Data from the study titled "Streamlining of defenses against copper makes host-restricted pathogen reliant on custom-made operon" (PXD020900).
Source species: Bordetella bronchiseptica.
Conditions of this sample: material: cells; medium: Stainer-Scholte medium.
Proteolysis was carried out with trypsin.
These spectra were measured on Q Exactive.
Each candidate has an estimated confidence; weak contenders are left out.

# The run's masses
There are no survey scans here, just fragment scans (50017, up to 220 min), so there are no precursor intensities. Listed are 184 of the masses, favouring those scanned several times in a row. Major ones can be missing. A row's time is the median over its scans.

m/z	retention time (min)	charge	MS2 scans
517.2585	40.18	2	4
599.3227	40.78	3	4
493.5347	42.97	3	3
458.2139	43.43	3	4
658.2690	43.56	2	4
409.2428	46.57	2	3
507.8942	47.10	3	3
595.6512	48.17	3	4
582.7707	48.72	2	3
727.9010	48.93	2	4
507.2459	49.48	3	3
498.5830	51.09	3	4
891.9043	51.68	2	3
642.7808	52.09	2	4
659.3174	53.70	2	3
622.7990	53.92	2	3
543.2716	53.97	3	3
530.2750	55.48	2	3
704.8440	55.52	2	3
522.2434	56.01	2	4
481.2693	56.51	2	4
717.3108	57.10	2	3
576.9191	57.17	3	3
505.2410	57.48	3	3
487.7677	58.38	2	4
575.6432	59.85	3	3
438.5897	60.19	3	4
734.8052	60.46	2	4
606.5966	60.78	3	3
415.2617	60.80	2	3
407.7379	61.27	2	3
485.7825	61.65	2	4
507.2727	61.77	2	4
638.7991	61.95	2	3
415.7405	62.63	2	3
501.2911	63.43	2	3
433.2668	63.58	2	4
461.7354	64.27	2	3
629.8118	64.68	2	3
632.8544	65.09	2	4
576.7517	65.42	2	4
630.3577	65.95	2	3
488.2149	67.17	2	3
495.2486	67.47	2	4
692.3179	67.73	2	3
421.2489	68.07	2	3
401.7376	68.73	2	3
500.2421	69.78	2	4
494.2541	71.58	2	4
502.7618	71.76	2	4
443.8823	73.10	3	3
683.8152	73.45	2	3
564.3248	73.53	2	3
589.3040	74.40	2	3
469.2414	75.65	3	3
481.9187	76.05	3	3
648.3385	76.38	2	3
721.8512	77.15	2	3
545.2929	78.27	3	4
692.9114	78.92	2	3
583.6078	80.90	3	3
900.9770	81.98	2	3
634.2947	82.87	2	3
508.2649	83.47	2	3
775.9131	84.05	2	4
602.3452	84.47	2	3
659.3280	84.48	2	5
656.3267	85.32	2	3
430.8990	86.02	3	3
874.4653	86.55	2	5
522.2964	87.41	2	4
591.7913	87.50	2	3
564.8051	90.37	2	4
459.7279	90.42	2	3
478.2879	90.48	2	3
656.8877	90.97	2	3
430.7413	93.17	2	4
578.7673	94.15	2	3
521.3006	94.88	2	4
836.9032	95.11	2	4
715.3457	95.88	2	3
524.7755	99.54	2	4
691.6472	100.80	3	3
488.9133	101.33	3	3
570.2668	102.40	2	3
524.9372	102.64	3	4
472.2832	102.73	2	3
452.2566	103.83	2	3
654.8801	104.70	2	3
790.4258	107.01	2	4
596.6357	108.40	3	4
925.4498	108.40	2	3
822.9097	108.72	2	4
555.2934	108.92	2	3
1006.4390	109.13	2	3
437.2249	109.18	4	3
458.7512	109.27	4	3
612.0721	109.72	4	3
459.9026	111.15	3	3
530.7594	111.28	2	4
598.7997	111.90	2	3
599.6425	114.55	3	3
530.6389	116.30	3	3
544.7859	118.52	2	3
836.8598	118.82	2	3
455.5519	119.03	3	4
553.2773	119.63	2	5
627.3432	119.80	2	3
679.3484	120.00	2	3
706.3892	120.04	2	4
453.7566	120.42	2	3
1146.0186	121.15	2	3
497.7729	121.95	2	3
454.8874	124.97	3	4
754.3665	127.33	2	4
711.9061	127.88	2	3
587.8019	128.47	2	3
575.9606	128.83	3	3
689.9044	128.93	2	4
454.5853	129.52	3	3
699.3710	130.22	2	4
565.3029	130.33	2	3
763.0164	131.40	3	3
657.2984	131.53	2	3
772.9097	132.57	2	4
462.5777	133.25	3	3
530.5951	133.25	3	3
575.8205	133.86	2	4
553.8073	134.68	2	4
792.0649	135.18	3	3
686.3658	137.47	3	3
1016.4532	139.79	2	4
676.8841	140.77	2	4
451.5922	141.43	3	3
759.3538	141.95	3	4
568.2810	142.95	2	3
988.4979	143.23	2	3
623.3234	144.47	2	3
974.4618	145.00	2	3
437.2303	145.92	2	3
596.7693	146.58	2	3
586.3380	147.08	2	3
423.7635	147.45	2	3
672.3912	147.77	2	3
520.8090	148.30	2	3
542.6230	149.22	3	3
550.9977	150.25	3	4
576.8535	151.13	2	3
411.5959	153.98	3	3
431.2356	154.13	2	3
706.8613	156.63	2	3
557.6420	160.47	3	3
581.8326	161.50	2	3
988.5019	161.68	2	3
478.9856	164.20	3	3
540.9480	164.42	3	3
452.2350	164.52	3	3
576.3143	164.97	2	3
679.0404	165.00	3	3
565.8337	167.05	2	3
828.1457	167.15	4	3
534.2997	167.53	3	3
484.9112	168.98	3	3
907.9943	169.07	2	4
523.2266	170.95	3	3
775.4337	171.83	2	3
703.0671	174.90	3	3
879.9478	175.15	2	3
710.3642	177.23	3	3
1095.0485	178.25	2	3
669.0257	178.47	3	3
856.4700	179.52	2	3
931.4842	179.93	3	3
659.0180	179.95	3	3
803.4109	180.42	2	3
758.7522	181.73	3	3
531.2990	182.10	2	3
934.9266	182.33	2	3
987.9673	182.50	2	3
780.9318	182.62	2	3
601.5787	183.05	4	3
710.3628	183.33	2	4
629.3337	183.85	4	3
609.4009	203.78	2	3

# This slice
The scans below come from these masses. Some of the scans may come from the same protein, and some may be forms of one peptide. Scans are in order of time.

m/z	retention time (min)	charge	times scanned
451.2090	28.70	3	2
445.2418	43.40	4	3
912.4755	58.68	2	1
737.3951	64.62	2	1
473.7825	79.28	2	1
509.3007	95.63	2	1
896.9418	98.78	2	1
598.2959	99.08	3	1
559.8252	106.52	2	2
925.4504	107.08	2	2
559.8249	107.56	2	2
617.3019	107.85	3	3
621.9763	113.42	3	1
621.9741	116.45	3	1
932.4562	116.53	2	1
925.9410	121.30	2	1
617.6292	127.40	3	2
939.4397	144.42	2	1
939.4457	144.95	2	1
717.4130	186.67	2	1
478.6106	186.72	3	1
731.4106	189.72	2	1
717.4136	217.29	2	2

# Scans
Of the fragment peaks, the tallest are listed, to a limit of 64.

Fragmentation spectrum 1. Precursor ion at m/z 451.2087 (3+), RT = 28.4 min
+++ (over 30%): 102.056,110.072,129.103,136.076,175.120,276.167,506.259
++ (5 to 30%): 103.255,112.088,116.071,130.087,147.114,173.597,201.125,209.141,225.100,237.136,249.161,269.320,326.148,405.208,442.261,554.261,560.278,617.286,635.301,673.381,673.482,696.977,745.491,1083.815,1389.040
Assignments: immonium E (102.056), immonium H (110.072), immonium R-NH3 (112.088), immonium Y (136.076), y1 (175.120), int(HV-CO) (209.141), int(SH) (225.100), int(HV) (237.136), y2 (276.167), b3 (326.148), y3 (405.208), y4 (506.259), b5 (554.261), y5-H2O (617.286), y5 (635.301)
Ranking: {"TSHVEYETETR": "99%"}

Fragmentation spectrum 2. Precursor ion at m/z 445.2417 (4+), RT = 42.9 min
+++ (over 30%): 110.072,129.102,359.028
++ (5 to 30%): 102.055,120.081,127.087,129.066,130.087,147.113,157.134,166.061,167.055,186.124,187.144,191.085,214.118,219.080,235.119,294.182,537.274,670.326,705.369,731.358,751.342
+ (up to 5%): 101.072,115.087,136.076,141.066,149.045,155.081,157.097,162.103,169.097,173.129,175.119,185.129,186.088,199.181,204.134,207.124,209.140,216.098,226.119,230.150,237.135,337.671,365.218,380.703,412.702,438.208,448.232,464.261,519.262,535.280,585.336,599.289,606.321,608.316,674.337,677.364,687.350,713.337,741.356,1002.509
Assignments: immonium H (110.072), y1-H2O (129.102), y1-NH3 (130.087), y1 (147.113), y2-H2O (186.124), y2 (204.134), b2 (230.150), y6++ (337.671), y4 (438.208), int(PHVN) (448.232), b4 (464.261), y5-H2O (519.262), y5 (537.274), y12++ (608.316), y6 (674.337), y7 (731.358), y10 (1002.509)
Ranking: {"TKPHVNVGTIGHVD(-h2o)HGK": "85%"}

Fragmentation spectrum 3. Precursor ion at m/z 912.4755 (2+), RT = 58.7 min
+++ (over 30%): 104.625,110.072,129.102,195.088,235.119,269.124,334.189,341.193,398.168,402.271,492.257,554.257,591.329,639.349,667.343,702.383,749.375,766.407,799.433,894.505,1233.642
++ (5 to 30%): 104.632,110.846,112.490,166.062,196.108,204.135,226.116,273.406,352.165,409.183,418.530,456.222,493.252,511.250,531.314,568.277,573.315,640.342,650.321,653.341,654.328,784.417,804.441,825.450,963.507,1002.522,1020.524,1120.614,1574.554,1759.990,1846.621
Assignments: immonium H (110.072), y1-H2O (129.102), y2 (204.135), int(PHV) (334.189), y3 (341.193), int(HVD) (352.165), int(GHVD) (409.183), y4 (456.222), b4 (492.257), b5-H2O (573.315), b5 (591.329), y7 (749.375), b7 (804.441), y9 (963.507), y10-H2O (1002.522), y10 (1020.524), y12 (1233.642)
Ranking: {"(fo)-TKPHVNVGTIGHVDHGK": "65%"}

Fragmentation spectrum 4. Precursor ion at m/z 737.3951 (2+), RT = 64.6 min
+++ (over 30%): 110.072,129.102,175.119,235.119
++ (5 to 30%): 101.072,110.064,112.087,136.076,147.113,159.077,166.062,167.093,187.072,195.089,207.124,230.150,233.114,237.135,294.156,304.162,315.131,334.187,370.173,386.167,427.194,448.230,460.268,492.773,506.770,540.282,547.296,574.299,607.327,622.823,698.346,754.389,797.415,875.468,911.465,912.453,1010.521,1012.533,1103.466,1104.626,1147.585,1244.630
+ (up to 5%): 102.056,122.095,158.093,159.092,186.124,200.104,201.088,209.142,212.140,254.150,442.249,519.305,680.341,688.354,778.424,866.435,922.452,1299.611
Compared with scan 2, the neutral mass is about 304.16 Da lighter. Shared peaks include scan 2's b2. Moved by the same mass: that scan's y5 to 233.114 (y2 here), y6 to 370.173 (y3 here), y7 to 427.194 (y4 here), y10 to 698.346 (y7 here).
Assignments: immonium H (110.072), b2-H2O (212.140), b2 (230.150), y2 (233.114), int(GHV) (294.156), int(PHV) (334.187), y3 (370.173), y4 (427.194), int(PHVN) (448.230), y5 (540.282), int(PHVNV) (547.296), y11++ (574.299), y12++ (622.823), y7-H2O (680.341), y7 (698.346), y8 (797.415), y9 (911.465), y10 (1010.521), b11 (1104.626), y11 (1147.585), y12 (1244.630)
Ranking: {"TKPHVNVGTIGHVD": "99%"}

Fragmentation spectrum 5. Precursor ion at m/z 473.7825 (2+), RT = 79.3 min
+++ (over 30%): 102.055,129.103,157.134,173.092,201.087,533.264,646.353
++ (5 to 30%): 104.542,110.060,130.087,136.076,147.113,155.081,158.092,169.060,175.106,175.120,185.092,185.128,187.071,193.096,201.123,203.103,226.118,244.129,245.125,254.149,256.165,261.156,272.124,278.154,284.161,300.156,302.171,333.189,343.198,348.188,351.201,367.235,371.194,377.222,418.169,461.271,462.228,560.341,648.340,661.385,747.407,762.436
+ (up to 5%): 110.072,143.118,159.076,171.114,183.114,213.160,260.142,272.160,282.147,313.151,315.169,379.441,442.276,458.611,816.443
Assignments: y1-H2O (129.103), y1-NH3 (130.087), y1 (147.113), a2 (157.134), b2 (185.128), y2-NH3 (244.129), y2 (261.156), y5-NH3++ (272.160), int(TTV-H2O) (284.161), int(TTV) (302.171), int(LSN) (315.169), y3 (348.188), y4 (461.271), y5 (560.341), y6 (661.385), y7 (762.436)
Ranking: {"AITTVLSNK": "99%"}

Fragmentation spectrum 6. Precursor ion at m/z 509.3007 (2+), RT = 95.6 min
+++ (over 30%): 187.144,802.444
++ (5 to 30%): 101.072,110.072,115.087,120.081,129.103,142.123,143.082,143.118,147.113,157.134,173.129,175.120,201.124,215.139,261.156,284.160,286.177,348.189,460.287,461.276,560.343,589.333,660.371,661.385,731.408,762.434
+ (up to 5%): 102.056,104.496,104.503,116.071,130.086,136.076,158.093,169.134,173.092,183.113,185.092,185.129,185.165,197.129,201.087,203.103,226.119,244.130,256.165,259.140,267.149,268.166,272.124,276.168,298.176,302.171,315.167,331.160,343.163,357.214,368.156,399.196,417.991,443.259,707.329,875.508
Against scan 5, the neutral mass is about 71.04 Da heavier. The peaks in common include that scan's y1, y2, y3, y4, y5, y6 and y7. Moved by the same mass: scan 5's b2 to 256.165 (b3 here).
Assignments: a2 (115.087), y1-H2O (129.103), y1-NH3 (130.086), b2 (143.082), y1 (147.113), y2-NH3 (244.130), b3 (256.165), y2 (261.156), int(AIT-H2O) (268.166), int(TTV-H2O) (284.160), int(AIT) (286.177), int(TTV) (302.171), int(LSN) (315.167), y3-NH3 (331.160), y3 (348.189), b4 (357.214), y4-H2O (443.259), y4 (461.276), y5 (560.343), y6 (661.385), y7 (762.434), y8 (875.508)
Ranking: {"AAITTVLSNK": "99%"}

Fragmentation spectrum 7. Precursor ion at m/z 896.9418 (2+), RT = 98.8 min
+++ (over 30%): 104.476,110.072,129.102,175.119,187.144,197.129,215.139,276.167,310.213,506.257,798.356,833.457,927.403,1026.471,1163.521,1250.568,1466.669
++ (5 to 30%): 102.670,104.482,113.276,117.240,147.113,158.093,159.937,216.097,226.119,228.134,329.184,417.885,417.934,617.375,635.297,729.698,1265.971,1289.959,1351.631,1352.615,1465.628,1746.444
Against scan 1, the neutral mass is about 441.26 Da heavier. Recurring here: that scan's y1, y2, y4 and y5.
Assignments: immonium H (110.072), y1-NH3 (158.093), y1 (175.119), a2 (187.144), b2-H2O (197.129), b2 (215.139), int(NT) (216.097), int(IN) (228.134), y2 (276.167), b3-H2O (310.213), int(TIN) (329.184), y4 (506.257), y5 (635.297), y6 (798.356), y7 (927.403), y8 (1026.471), y9 (1163.521), y10 (1250.568), y11 (1351.631), y12 (1465.628)
Ranking: {"ITINTSHVEYETETR": "99%"}

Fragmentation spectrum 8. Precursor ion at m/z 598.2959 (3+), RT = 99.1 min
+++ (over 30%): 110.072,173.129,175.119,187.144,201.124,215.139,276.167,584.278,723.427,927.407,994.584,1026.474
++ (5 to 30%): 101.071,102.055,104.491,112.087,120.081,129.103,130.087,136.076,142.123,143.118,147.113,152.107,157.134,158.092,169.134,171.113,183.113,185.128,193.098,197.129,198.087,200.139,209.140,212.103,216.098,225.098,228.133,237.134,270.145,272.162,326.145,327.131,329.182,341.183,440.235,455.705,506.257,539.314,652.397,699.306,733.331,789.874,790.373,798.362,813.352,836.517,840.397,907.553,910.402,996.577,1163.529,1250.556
The same neutral mass as scan 7, in a different charge state and at about the same time. Recurring here: scan 7's y1, y2, y4, y6, y7, y8, y9 and y10.
Assignments: immonium E (102.055), immonium H (110.072), immonium R-NH3 (112.087), immonium Y (136.076), y1-NH3 (158.092), y1 (175.119), a2 (187.144), b2-H2O (197.129), b2 (215.139), y2 (276.167), int(TSH) (326.145), int(TIN) (329.182), y4 (506.257), y12++ (733.331), y13++ (789.874), y13++ 13C (790.373), y6 (798.362), y14++ (840.397), y7 (927.407), y8 (1026.474), y9 (1163.529), y10 (1250.556)
Ranking: {"ITINTSHVEYETETR": "99%"}

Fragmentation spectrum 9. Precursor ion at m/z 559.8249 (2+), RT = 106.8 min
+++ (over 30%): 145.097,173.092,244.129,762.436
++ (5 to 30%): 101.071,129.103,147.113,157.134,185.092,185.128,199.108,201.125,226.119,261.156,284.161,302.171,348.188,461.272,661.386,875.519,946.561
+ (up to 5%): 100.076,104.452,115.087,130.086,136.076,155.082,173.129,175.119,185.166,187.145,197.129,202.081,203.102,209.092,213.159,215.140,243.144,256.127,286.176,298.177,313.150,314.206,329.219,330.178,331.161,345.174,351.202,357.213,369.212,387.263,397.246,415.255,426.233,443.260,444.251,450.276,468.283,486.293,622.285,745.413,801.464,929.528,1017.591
Relative to scan 6, this peptide measures about 101.05 Da heavier. The peaks in common include that scan's y1, y2, y3, y4, y6, y7 and y8. Shifted by that mass: scan 6's b2 to 244.129 (b3 here), b3 to 357.213 (b4 here).
Assignments: y1-H2O (129.103), y1-NH3 (130.086), a2 (145.097), y1 (147.113), b2-H2O (155.082), int(AI-CO) (157.134), b2 (173.092), int(TV-CO) (173.129), int(TT-H2O) (185.092), int(AI) (185.128), int(VL-CO) (185.166), int(IT-CO) (187.145), int(IT-H2O) (197.129), int(TV) (201.125), int(SN) (202.081), int(TT) (203.102), int(VL) (213.159), int(IT) (215.140), b3-H2O (226.119), y2-H2O (243.144), b3 (244.129), y2 (261.156), int(TTV-H2O) (284.161), int(AIT) (286.176), int(TTV) (302.171), int(TVL) (314.206), a4 (329.219), y3-H2O (330.178), y3-NH3 (331.161), y3 (348.188), b4 (357.213), int(ITTV) (415.255), y4-H2O (443.260), y4 (461.272), y6 (661.386), y7-NH3 (745.413), y7 (762.436), y8 (875.519), y9-NH3 (929.528), y9 (946.561), y10 (1017.591)
Ranking: {"TAAITTVLSNK": "99%"}

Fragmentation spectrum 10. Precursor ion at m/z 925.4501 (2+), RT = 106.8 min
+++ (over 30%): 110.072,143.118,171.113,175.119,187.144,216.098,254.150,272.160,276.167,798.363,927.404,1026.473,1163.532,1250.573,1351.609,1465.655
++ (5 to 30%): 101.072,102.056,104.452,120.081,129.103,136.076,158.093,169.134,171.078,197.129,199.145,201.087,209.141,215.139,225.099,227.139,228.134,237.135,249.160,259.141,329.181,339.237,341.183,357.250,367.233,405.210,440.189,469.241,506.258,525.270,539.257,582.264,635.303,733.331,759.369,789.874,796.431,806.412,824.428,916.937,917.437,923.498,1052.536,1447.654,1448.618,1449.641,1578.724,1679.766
Compared with scan 7, this peptide measures about 57.02 Da heavier. Shared peaks include scan 7's y5, y6, y7, y8, y9, y10, y11 and y12. Shifted by that mass: that scan's b2 to 272.160 (b3 here).
Assignments: immonium E (102.056), immonium H (110.072), immonium Y (136.076), a2 (143.118), y1-NH3 (158.093), b2 (171.113), y1 (175.119), int(IT-CO) (187.144), int(IT-H2O) (197.129), int(HV-CO) (209.141), int(IT) (215.139), int(NT) (216.098), int(SH) (225.099), int(IN) (228.134), int(HV) (237.135), b3-H2O (254.150), y2-NH3 (259.141), b3 (272.160), y2 (276.167), int(TIN) (329.181), b4-H2O (367.233), y3 (405.210), int(NTSH) (440.189), y4 (506.258), y5 (635.303), y12++ (733.331), y13++ (789.874), a8 (796.431), y6 (798.363), b8-H2O (806.412), b8 (824.428), prec-NH3++ (916.937), prec-NH3++ 13C (917.437), b9 (923.498), y7 (927.404), y8 (1026.473), b10 (1052.536), y9 (1163.532), y10 (1250.573), y11 (1351.609), y12-H2O (1447.654), y12-NH3 (1448.618), y12 (1465.655)
Ranking: {"GITINTSHVEYETETR": "99%"}

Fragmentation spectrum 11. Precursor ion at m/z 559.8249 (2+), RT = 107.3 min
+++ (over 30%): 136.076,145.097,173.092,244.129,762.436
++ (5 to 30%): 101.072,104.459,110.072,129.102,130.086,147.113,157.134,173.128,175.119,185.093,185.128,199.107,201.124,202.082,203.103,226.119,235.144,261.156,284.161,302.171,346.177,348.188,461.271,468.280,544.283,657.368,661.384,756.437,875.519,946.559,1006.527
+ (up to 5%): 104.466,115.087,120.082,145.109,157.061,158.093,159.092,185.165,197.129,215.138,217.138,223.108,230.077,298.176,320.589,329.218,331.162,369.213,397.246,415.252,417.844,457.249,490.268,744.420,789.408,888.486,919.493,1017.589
The same precursor as scan 9. The peaks in common include scan 9's y2, y3, y4, y6, y7, y8, y9 and y10.
Assignments: y1-H2O (129.102), y1-NH3 (130.086), a2 (145.097), y1 (147.113), int(AI-CO) (157.134), b2 (173.092), int(TV-CO) (173.128), int(TT-H2O) (185.093), int(AI) (185.128), int(IT-H2O) (197.129), int(TV) (201.124), int(SN) (202.082), int(TT) (203.103), int(IT) (215.138), b3-H2O (226.119), b3 (244.129), y2 (261.156), int(TTV-H2O) (284.161), int(TTV) (302.171), y3-NH3 (331.162), y3 (348.188), int(ITTV) (415.252), y4 (461.271), y6 (661.384), y7-H2O (744.420), y7 (762.436), y8 (875.519), y9 (946.559), y10 (1017.589)
Ranking: {"TAAITTVLSNK": "99%"}

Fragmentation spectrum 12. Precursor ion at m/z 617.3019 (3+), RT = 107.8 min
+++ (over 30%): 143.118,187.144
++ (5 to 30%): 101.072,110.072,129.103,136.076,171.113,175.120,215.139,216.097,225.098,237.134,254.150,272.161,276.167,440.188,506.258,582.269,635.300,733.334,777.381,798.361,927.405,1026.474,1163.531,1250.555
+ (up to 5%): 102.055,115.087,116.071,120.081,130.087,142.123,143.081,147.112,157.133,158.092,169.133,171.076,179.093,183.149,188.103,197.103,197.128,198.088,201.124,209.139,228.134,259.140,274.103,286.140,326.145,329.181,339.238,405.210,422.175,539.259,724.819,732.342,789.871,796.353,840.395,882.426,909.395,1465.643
Same neutral mass as scan 10, in a different charge state. Shared peaks include that scan's y6, y7, y8, y9, y10, y12, y12++ and y13++.
Assignments: immonium E (102.055), immonium H (110.072), immonium Y (136.076), a2 (143.118), y1-NH3 (158.092), b2 (171.113), y1 (175.120), int(IT-CO) (187.144), int(NT-CO) (188.103), int(SH-CO) (197.103), int(IT-H2O) (197.128), int(NT-H2O) (198.088), int(HV-CO) (209.139), int(IT) (215.139), int(NT) (216.097), int(SH) (225.098), int(IN) (228.134), int(HV) (237.134), b3-H2O (254.150), y2-NH3 (259.140), b3 (272.161), y2 (276.167), int(TSH) (326.145), int(TIN) (329.181), y3 (405.210), int(NTSH) (440.188), y4 (506.258), y9++ (582.269), y5 (635.300), y12-NH3++ (724.819), y12++ (733.334), y13++ (789.871), y6 (798.361), y14++ (840.395), y7-H2O (909.395), y7 (927.405), y8 (1026.474), y9 (1163.531), y10 (1250.555), y12 (1465.643)
Ranking: {"GITINTSHVEYETETR": "99%"}

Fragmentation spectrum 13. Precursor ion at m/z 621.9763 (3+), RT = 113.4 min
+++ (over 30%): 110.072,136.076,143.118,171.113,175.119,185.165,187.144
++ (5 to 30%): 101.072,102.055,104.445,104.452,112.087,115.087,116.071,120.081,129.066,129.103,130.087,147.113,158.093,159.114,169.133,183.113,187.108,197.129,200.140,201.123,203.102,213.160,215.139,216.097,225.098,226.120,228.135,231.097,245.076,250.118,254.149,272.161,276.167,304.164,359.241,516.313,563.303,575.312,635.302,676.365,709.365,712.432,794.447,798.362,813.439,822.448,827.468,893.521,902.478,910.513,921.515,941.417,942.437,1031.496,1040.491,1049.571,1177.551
Against scan 10, the neutral mass is about 14.02 Da heavier. Shared peaks include that scan's b2, b3, y1, y2, y5 and y6. Moved by the same mass: that scan's y7 to 941.417, y8 to 1040.491, y9 to 1177.551.
Assignments: immonium E (102.055), immonium H (110.072), immonium R-NH3 (112.087), immonium Y (136.076), a2 (143.118), y1-NH3 (158.093), b2 (171.113), y1 (175.119), b3-H2O (254.149), b3 (272.161), y2 (276.167), y5 (635.302), y6 (798.362), y7 (941.417), y8 (1040.491), y9 (1177.551)
Ranking: {"GITINTSHVE(me)YETETR": "90%"}

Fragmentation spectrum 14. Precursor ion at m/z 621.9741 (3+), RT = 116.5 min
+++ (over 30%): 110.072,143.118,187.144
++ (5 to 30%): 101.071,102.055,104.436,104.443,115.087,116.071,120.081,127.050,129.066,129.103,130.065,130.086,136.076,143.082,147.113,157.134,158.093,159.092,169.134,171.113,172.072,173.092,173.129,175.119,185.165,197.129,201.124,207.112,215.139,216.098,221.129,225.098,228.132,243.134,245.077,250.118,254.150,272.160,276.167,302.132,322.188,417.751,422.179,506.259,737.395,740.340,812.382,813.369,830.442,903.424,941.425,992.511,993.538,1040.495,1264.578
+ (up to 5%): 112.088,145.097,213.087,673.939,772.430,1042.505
The same precursor as scan 13, but 3 min later. A modification may sit on another residue here, which would move the fragments between the two sites. The peaks in common include that scan's b2, b3, y1, y2, y7 and y8.
Assignments: immonium E (102.055), immonium H (110.072), immonium R-NH3 (112.088), immonium Y (136.076), a2 (143.118), y1-NH3 (158.093), b2 (171.113), y1 (175.119), int(IT-CO) (187.144), int(IT-H2O) (197.129), int(IT) (215.139), int(NT) (216.098), int(SH) (225.098), int(IN) (228.132), b3-H2O (254.150), b3 (272.160), y2 (276.167), y4 (506.259), y12++ (740.340), y6 (812.382), y7 (941.425), y8 (1040.495), y10 (1264.578)
Ranking: {"GITINTSHVEYE(me)TETR": "85%"}

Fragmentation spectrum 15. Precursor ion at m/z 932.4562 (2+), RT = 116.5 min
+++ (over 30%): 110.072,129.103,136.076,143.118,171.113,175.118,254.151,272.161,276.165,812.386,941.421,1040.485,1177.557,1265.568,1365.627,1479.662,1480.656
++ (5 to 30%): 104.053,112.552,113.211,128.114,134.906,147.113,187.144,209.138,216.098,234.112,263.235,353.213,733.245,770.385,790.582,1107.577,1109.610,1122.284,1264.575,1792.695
Assignments: immonium H (110.072), immonium Y (136.076), a2 (143.118), b2 (171.113), y1 (175.118), int(NT) (216.098), b3-H2O (254.151), b3 (272.161), y2 (276.165), y6 (812.386), y7 (941.421), y8 (1040.485), y9 (1177.557), y10 (1264.575), y10 13C (1265.568), y11 (1365.627), y12 (1479.662), y12 13C (1480.656)
Ranking: {"GITINTSHVEYETE(me)TR": "45%", "GITINTSHVEYE(me)TETR": "40%"}

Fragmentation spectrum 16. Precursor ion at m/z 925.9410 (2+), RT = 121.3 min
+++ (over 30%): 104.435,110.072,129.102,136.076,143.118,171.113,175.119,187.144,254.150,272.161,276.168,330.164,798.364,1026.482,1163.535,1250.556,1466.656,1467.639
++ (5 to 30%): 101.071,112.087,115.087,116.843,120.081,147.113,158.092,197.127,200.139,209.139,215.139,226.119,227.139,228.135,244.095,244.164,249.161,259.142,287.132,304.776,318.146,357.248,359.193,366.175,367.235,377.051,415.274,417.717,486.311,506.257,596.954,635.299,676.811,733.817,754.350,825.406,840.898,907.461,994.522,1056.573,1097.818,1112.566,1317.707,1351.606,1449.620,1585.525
Compared with scan 10, this peptide measures about 0.98 Da heavier. Recurring here: scan 10's y2, y4, y5, y6, y8, y9, y10 and y11. Moved by the same mass, divided by the ion's charge: scan 10's b8 to 825.406, y12 to 1466.656, y12++ to 733.817.
Assignments: immonium H (110.072), immonium R-NH3 (112.087), immonium Y (136.076), a2 (143.118), y1-NH3 (158.092), b2 (171.113), y1 (175.119), int(IT-CO) (187.144), int(IT-H2O) (197.127), int(IT) (215.139), a3 (244.164), b3-H2O (254.150), y2-NH3 (259.142), b3 (272.161), y2 (276.168), int(TIN(deam)) (330.164), int(HVE) (366.175), b4-H2O (367.235), y4 (506.257), y5 (635.299), y12++ (733.817), y6 (798.364), b8 (825.406), y14++ (840.898), b9-NH3 (907.461), y8 (1026.482), y9 (1163.535), y10 (1250.556), y11 (1351.606), y12-NH3 (1449.620), y12 (1466.656)
Ranking: {"GITIN(deam)TSHVEYETETR": "98%"}

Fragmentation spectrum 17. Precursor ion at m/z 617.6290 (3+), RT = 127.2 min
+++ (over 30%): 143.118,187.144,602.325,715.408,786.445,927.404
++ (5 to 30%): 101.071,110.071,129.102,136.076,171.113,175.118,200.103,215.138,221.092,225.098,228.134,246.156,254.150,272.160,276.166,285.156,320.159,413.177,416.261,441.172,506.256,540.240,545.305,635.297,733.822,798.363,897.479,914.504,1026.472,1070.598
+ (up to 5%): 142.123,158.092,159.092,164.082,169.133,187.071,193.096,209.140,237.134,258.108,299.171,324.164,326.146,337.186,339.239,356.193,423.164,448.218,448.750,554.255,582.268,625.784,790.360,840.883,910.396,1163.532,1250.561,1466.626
Same neutral mass as scan 16, in a different charge state, but 6 min later. The peaks in common include that scan's y5, y6, y8, y9, y10, y12, y12++ and y14++.
Assignments: immonium H (110.071), immonium Y (136.076), a2 (143.118), y1-NH3 (158.092), b2 (171.113), y1 (175.118), int(IT-CO) (187.144), int(HV-CO) (209.140), int(IT) (215.138), int(SH) (225.098), int(HV) (237.134), b3-H2O (254.150), b3 (272.160), y2 (276.166), int(SHV) (324.164), int(TSH) (326.146), int(N(deam)TSH) (441.172), y4 (506.256), y9++ (582.268), y10++ (625.784), y5 (635.297), y12++ (733.822), y13++ (790.360), y6 (798.363), y14++ (840.883), y7 (927.404), y8 (1026.472), y9 (1163.532), y10 (1250.561), y12 (1466.626)
Ranking: {"GITIN(deam)TSHVEYETETR": "98%"}

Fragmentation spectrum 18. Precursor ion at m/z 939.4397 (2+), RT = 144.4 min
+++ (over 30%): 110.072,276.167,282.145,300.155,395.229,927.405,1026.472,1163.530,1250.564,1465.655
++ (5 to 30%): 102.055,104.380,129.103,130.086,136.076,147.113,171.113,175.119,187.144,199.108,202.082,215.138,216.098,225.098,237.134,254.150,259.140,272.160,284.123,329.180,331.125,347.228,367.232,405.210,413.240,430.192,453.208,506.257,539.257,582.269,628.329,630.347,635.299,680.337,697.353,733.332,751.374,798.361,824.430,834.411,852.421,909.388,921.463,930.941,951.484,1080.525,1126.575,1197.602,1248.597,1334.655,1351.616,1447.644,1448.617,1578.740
Compared with scan 10, this peptide measures about 27.98 Da heavier. The peaks in common include scan 10's y6, y7, y8, y9, y10, y11, y12 and y12++. Moved by the same mass: scan 10's b8 to 852.421, b9 to 951.484, b10 to 1080.525.
Assignments: immonium E (102.055), immonium H (110.072), immonium Y (136.076), a2 (171.113), y1 (175.119), int(IT-CO) (187.144), b2 (199.108), int(IT) (215.138), int(NT) (216.098), int(SH) (225.098), int(HV) (237.134), y2-NH3 (259.140), a3 (272.160), y2 (276.167), b3-H2O (282.145), b3 (300.155), int(TIN) (329.180), b4-H2O (395.229), y3 (405.210), b4 (413.240), int(SHVE) (453.208), y4 (506.257), y9++ (582.269), b6 (628.329), y5 (635.299), b7-H2O (697.353), y12++ (733.332), y6 (798.361), a8 (824.430), b8-H2O (834.411), b8 (852.421), y7-H2O (909.388), y7 (927.405), prec-NH3++ (930.941), b9 (951.484), y8 (1026.472), b10 (1080.525), y9 (1163.530), y10 (1250.564), y11 (1351.616), y12-H2O (1447.644), y12-NH3 (1448.617), y12 (1465.655), y13 (1578.740)
Ranking: {"(fo)-GITINTSHVEYETETR": "90%"}

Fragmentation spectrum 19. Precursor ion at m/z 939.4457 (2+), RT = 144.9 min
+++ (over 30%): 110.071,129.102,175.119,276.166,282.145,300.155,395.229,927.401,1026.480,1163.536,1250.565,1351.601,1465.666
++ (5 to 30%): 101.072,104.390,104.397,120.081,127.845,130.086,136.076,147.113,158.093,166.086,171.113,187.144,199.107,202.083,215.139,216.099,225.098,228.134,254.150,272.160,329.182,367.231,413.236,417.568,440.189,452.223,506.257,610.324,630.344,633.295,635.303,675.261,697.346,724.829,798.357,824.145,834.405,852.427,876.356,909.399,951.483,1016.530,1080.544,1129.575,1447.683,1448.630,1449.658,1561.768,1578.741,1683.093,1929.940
Same precursor as scan 18. Shared peaks include that scan's y6, y7, y8, y9, y10, y11, y12 and y13.
Assignments: immonium H (110.071), immonium Y (136.076), y1-NH3 (158.093), a2 (171.113), y1 (175.119), int(IT-CO) (187.144), b2 (199.107), int(IT) (215.139), int(NT) (216.099), int(SH) (225.098), int(IN) (228.134), a3 (272.160), y2 (276.166), b3-H2O (282.145), b3 (300.155), int(TIN) (329.182), b4-H2O (395.229), b4 (413.236), int(NTSH) (440.189), y4 (506.257), b6-H2O (610.324), y5 (635.303), b7-H2O (697.346), y12-NH3++ (724.829), y6 (798.357), b8-H2O (834.405), b8 (852.427), y7-H2O (909.399), y7 (927.401), b9 (951.483), y8 (1026.480), b10 (1080.544), y9 (1163.536), y10 (1250.565), y11 (1351.601), y12-NH3 (1448.630), y12 (1465.666), y13 (1578.741)
Ranking: {"(fo)-GITINTSHVEYETETR": "85%"}

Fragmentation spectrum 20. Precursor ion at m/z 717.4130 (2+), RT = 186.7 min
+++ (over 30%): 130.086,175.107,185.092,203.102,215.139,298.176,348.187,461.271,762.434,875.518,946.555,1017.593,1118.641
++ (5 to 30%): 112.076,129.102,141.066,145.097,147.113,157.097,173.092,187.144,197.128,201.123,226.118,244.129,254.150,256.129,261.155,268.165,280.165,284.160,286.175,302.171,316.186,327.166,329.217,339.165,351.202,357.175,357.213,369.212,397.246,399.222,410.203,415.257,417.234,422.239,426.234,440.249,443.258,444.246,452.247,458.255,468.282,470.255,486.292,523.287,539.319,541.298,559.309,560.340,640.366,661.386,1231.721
Compared with scan 9, the neutral mass is about 315.18 Da heavier. Shared peaks include scan 9's y2, y3, y4, y6, y7, y8, y9 and y10. Shifted by that mass: that scan's b3 to 559.309 (b6 here).
Assignments: y1-H2O (129.102), y1-NH3 (130.086), int(TA-CO) (145.097), y1 (147.113), int(TA) (173.092), a2 (175.107), b2-H2O (185.092), int(TL-CO) (187.144), int(TL-H2O) (197.128), int(TV) (201.123), b2 (203.102), int(TL) (215.139), y2-NH3 (244.129), y2 (261.155), int(LTA-H2O) (268.165), int(TTV-H2O) (284.160), int(LTA) (286.175), b3-H2O (298.176), int(TTV) (302.171), b3 (316.186), y3 (348.187), int(LTAA) (357.213), b4-H2O (399.222), int(ITTV) (415.257), b4 (417.234), y4-H2O (443.258), y4-NH3 (444.246), y4 (461.271), b6-H2O (541.298), b6 (559.309), y5 (560.340), y6 (661.386), y7 (762.434), y8 (875.518), y9 (946.555), y10 (1017.593), y11 (1118.641), y12 (1231.721)
Ranking: {"TTLTAAITTVLSNK": "99%"}

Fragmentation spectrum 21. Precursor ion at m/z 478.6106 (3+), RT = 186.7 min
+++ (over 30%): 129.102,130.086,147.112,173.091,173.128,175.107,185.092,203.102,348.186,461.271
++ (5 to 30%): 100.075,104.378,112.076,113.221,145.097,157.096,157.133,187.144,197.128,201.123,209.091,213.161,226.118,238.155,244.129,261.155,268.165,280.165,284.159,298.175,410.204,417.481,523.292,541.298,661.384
Same neutral mass as scan 20, in a different charge state and at about the same time. Recurring here: that scan's b2, y1, y2, y3, y4 and y6.
Assignments: y1-H2O (129.102), y1-NH3 (130.086), int(TA-CO) (145.097), y1 (147.112), int(TA) (173.091), int(TV-CO) (173.128), a2 (175.107), b2-H2O (185.092), int(TV) (201.123), b2 (203.102), int(VL) (213.161), y2-NH3 (244.129), y2 (261.155), b3-H2O (298.175), y3 (348.186), y4 (461.271), b6-H2O (541.298), y6 (661.384)
Ranking: {"TTLTAAITTVLSNK": "90%"}

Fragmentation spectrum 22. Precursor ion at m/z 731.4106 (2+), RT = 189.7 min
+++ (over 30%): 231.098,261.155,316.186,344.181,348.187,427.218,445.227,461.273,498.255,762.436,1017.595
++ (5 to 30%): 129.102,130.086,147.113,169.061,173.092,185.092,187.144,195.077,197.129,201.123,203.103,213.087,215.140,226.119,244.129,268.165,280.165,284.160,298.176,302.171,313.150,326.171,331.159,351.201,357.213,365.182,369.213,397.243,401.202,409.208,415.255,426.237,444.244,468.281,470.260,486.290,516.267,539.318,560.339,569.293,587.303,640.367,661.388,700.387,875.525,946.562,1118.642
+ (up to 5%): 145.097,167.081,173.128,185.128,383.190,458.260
Compared with scan 20, the neutral mass is about 28.00 Da heavier. Recurring here: scan 20's y4, y5, y6, y7, y8, y9, y10 and y11. Moved by the same mass: that scan's b2 to 231.098, b3 to 344.181, b4 to 445.227, b6 to 587.303.
Assignments: y1-H2O (129.102), y1-NH3 (130.086), int(TA-CO) (145.097), y1 (147.113), int(TA) (173.092), int(TV-CO) (173.128), int(AI) (185.128), int(TL-CO) (187.144), int(TL-H2O) (197.129), int(TV) (201.123), a2 (203.103), b2-H2O (213.087), int(TL) (215.140), b2 (231.098), y2-NH3 (244.129), y2 (261.155), int(TTV-H2O) (284.160), int(TTV) (302.171), a3 (316.186), b3-H2O (326.171), y3-NH3 (331.159), b3 (344.181), y3 (348.187), int(LTAA) (357.213), int(ITTV) (415.255), b4-H2O (427.218), y4-NH3 (444.244), b4 (445.227), y4 (461.273), b5-H2O (498.255), b5 (516.267), y5 (560.339), b6-H2O (569.293), b6 (587.303), y6 (661.388), b7 (700.387), y7 (762.436), y8 (875.525), y9 (946.562), y10 (1017.595), y11 (1118.642)
Ranking: {"(fo)-TTLTAAITTVLSNK": "90%"}

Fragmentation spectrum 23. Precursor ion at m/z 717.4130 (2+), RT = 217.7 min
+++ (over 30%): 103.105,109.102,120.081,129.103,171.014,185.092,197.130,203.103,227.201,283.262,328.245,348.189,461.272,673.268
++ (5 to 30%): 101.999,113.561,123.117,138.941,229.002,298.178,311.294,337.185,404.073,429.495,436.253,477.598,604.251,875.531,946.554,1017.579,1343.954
The same precursor as scan 20, but 31 min later. The peaks in common include that scan's b2, y3, y4, y8, y9 and y10.
Assignments: y1-H2O (129.103), b2-H2O (185.092), b2 (203.103), b3-H2O (298.178), y3 (348.189), y4 (461.272), y8 (875.531), y9 (946.554), y10 (1017.579)
Ranking: {"TTLTAAITTVLSNK": "90%"}

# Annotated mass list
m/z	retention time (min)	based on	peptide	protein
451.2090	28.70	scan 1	TSHVEYETETR	tuf1
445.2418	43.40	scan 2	TKPHVNVGTIGHVD(-h2o)HGK	tuf1
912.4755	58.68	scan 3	(fo)-TKPHVNVGTIGHVDHGK (uncertain)	tuf1, if the peptide is right
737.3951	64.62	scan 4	TKPHVNVGTIGHVD	tuf1
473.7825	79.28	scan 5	AITTVLSNK	tuf1
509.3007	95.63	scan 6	AAITTVLSNK	tuf1
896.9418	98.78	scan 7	ITINTSHVEYETETR	tuf1
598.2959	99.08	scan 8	ITINTSHVEYETETR	tuf1
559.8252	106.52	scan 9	TAAITTVLSNK	tuf1
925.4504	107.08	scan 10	GITINTSHVEYETETR	tuf1
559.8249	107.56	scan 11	TAAITTVLSNK	tuf1
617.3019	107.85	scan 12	GITINTSHVEYETETR	tuf1
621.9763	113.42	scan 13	GITINTSHVE(me)YETETR	tuf1
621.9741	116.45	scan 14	GITINTSHVEYE(me)TETR	tuf1
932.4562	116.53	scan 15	GITINTSHVEYETE(me)TR (site uncertain)	tuf1
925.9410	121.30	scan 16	GITIN(deam)TSHVEYETETR	tuf1
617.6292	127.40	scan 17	GITIN(deam)TSHVEYETETR	tuf1
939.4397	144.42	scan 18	(fo)-GITINTSHVEYETETR	tuf1
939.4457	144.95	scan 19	(fo)-GITINTSHVEYETETR	tuf1
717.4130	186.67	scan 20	TTLTAAITTVLSNK	tuf1
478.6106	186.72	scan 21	TTLTAAITTVLSNK	tuf1
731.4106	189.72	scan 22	(fo)-TTLTAAITTVLSNK	tuf1
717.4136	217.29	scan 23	TTLTAAITTVLSNK	tuf1

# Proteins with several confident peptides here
- Scans 1, 2, 4, 5, 6, 7, 8, 9, 10, 11, 12, 13, 14, 15, 16, 17, 18, 19, 20, 21, 22 and 23: 9 peptides of Elongation factor Tu (tuf1, Q79G84). These scans cover residues 9-39 and 60-75 of its 396 residues. Scan 3 may belong here too.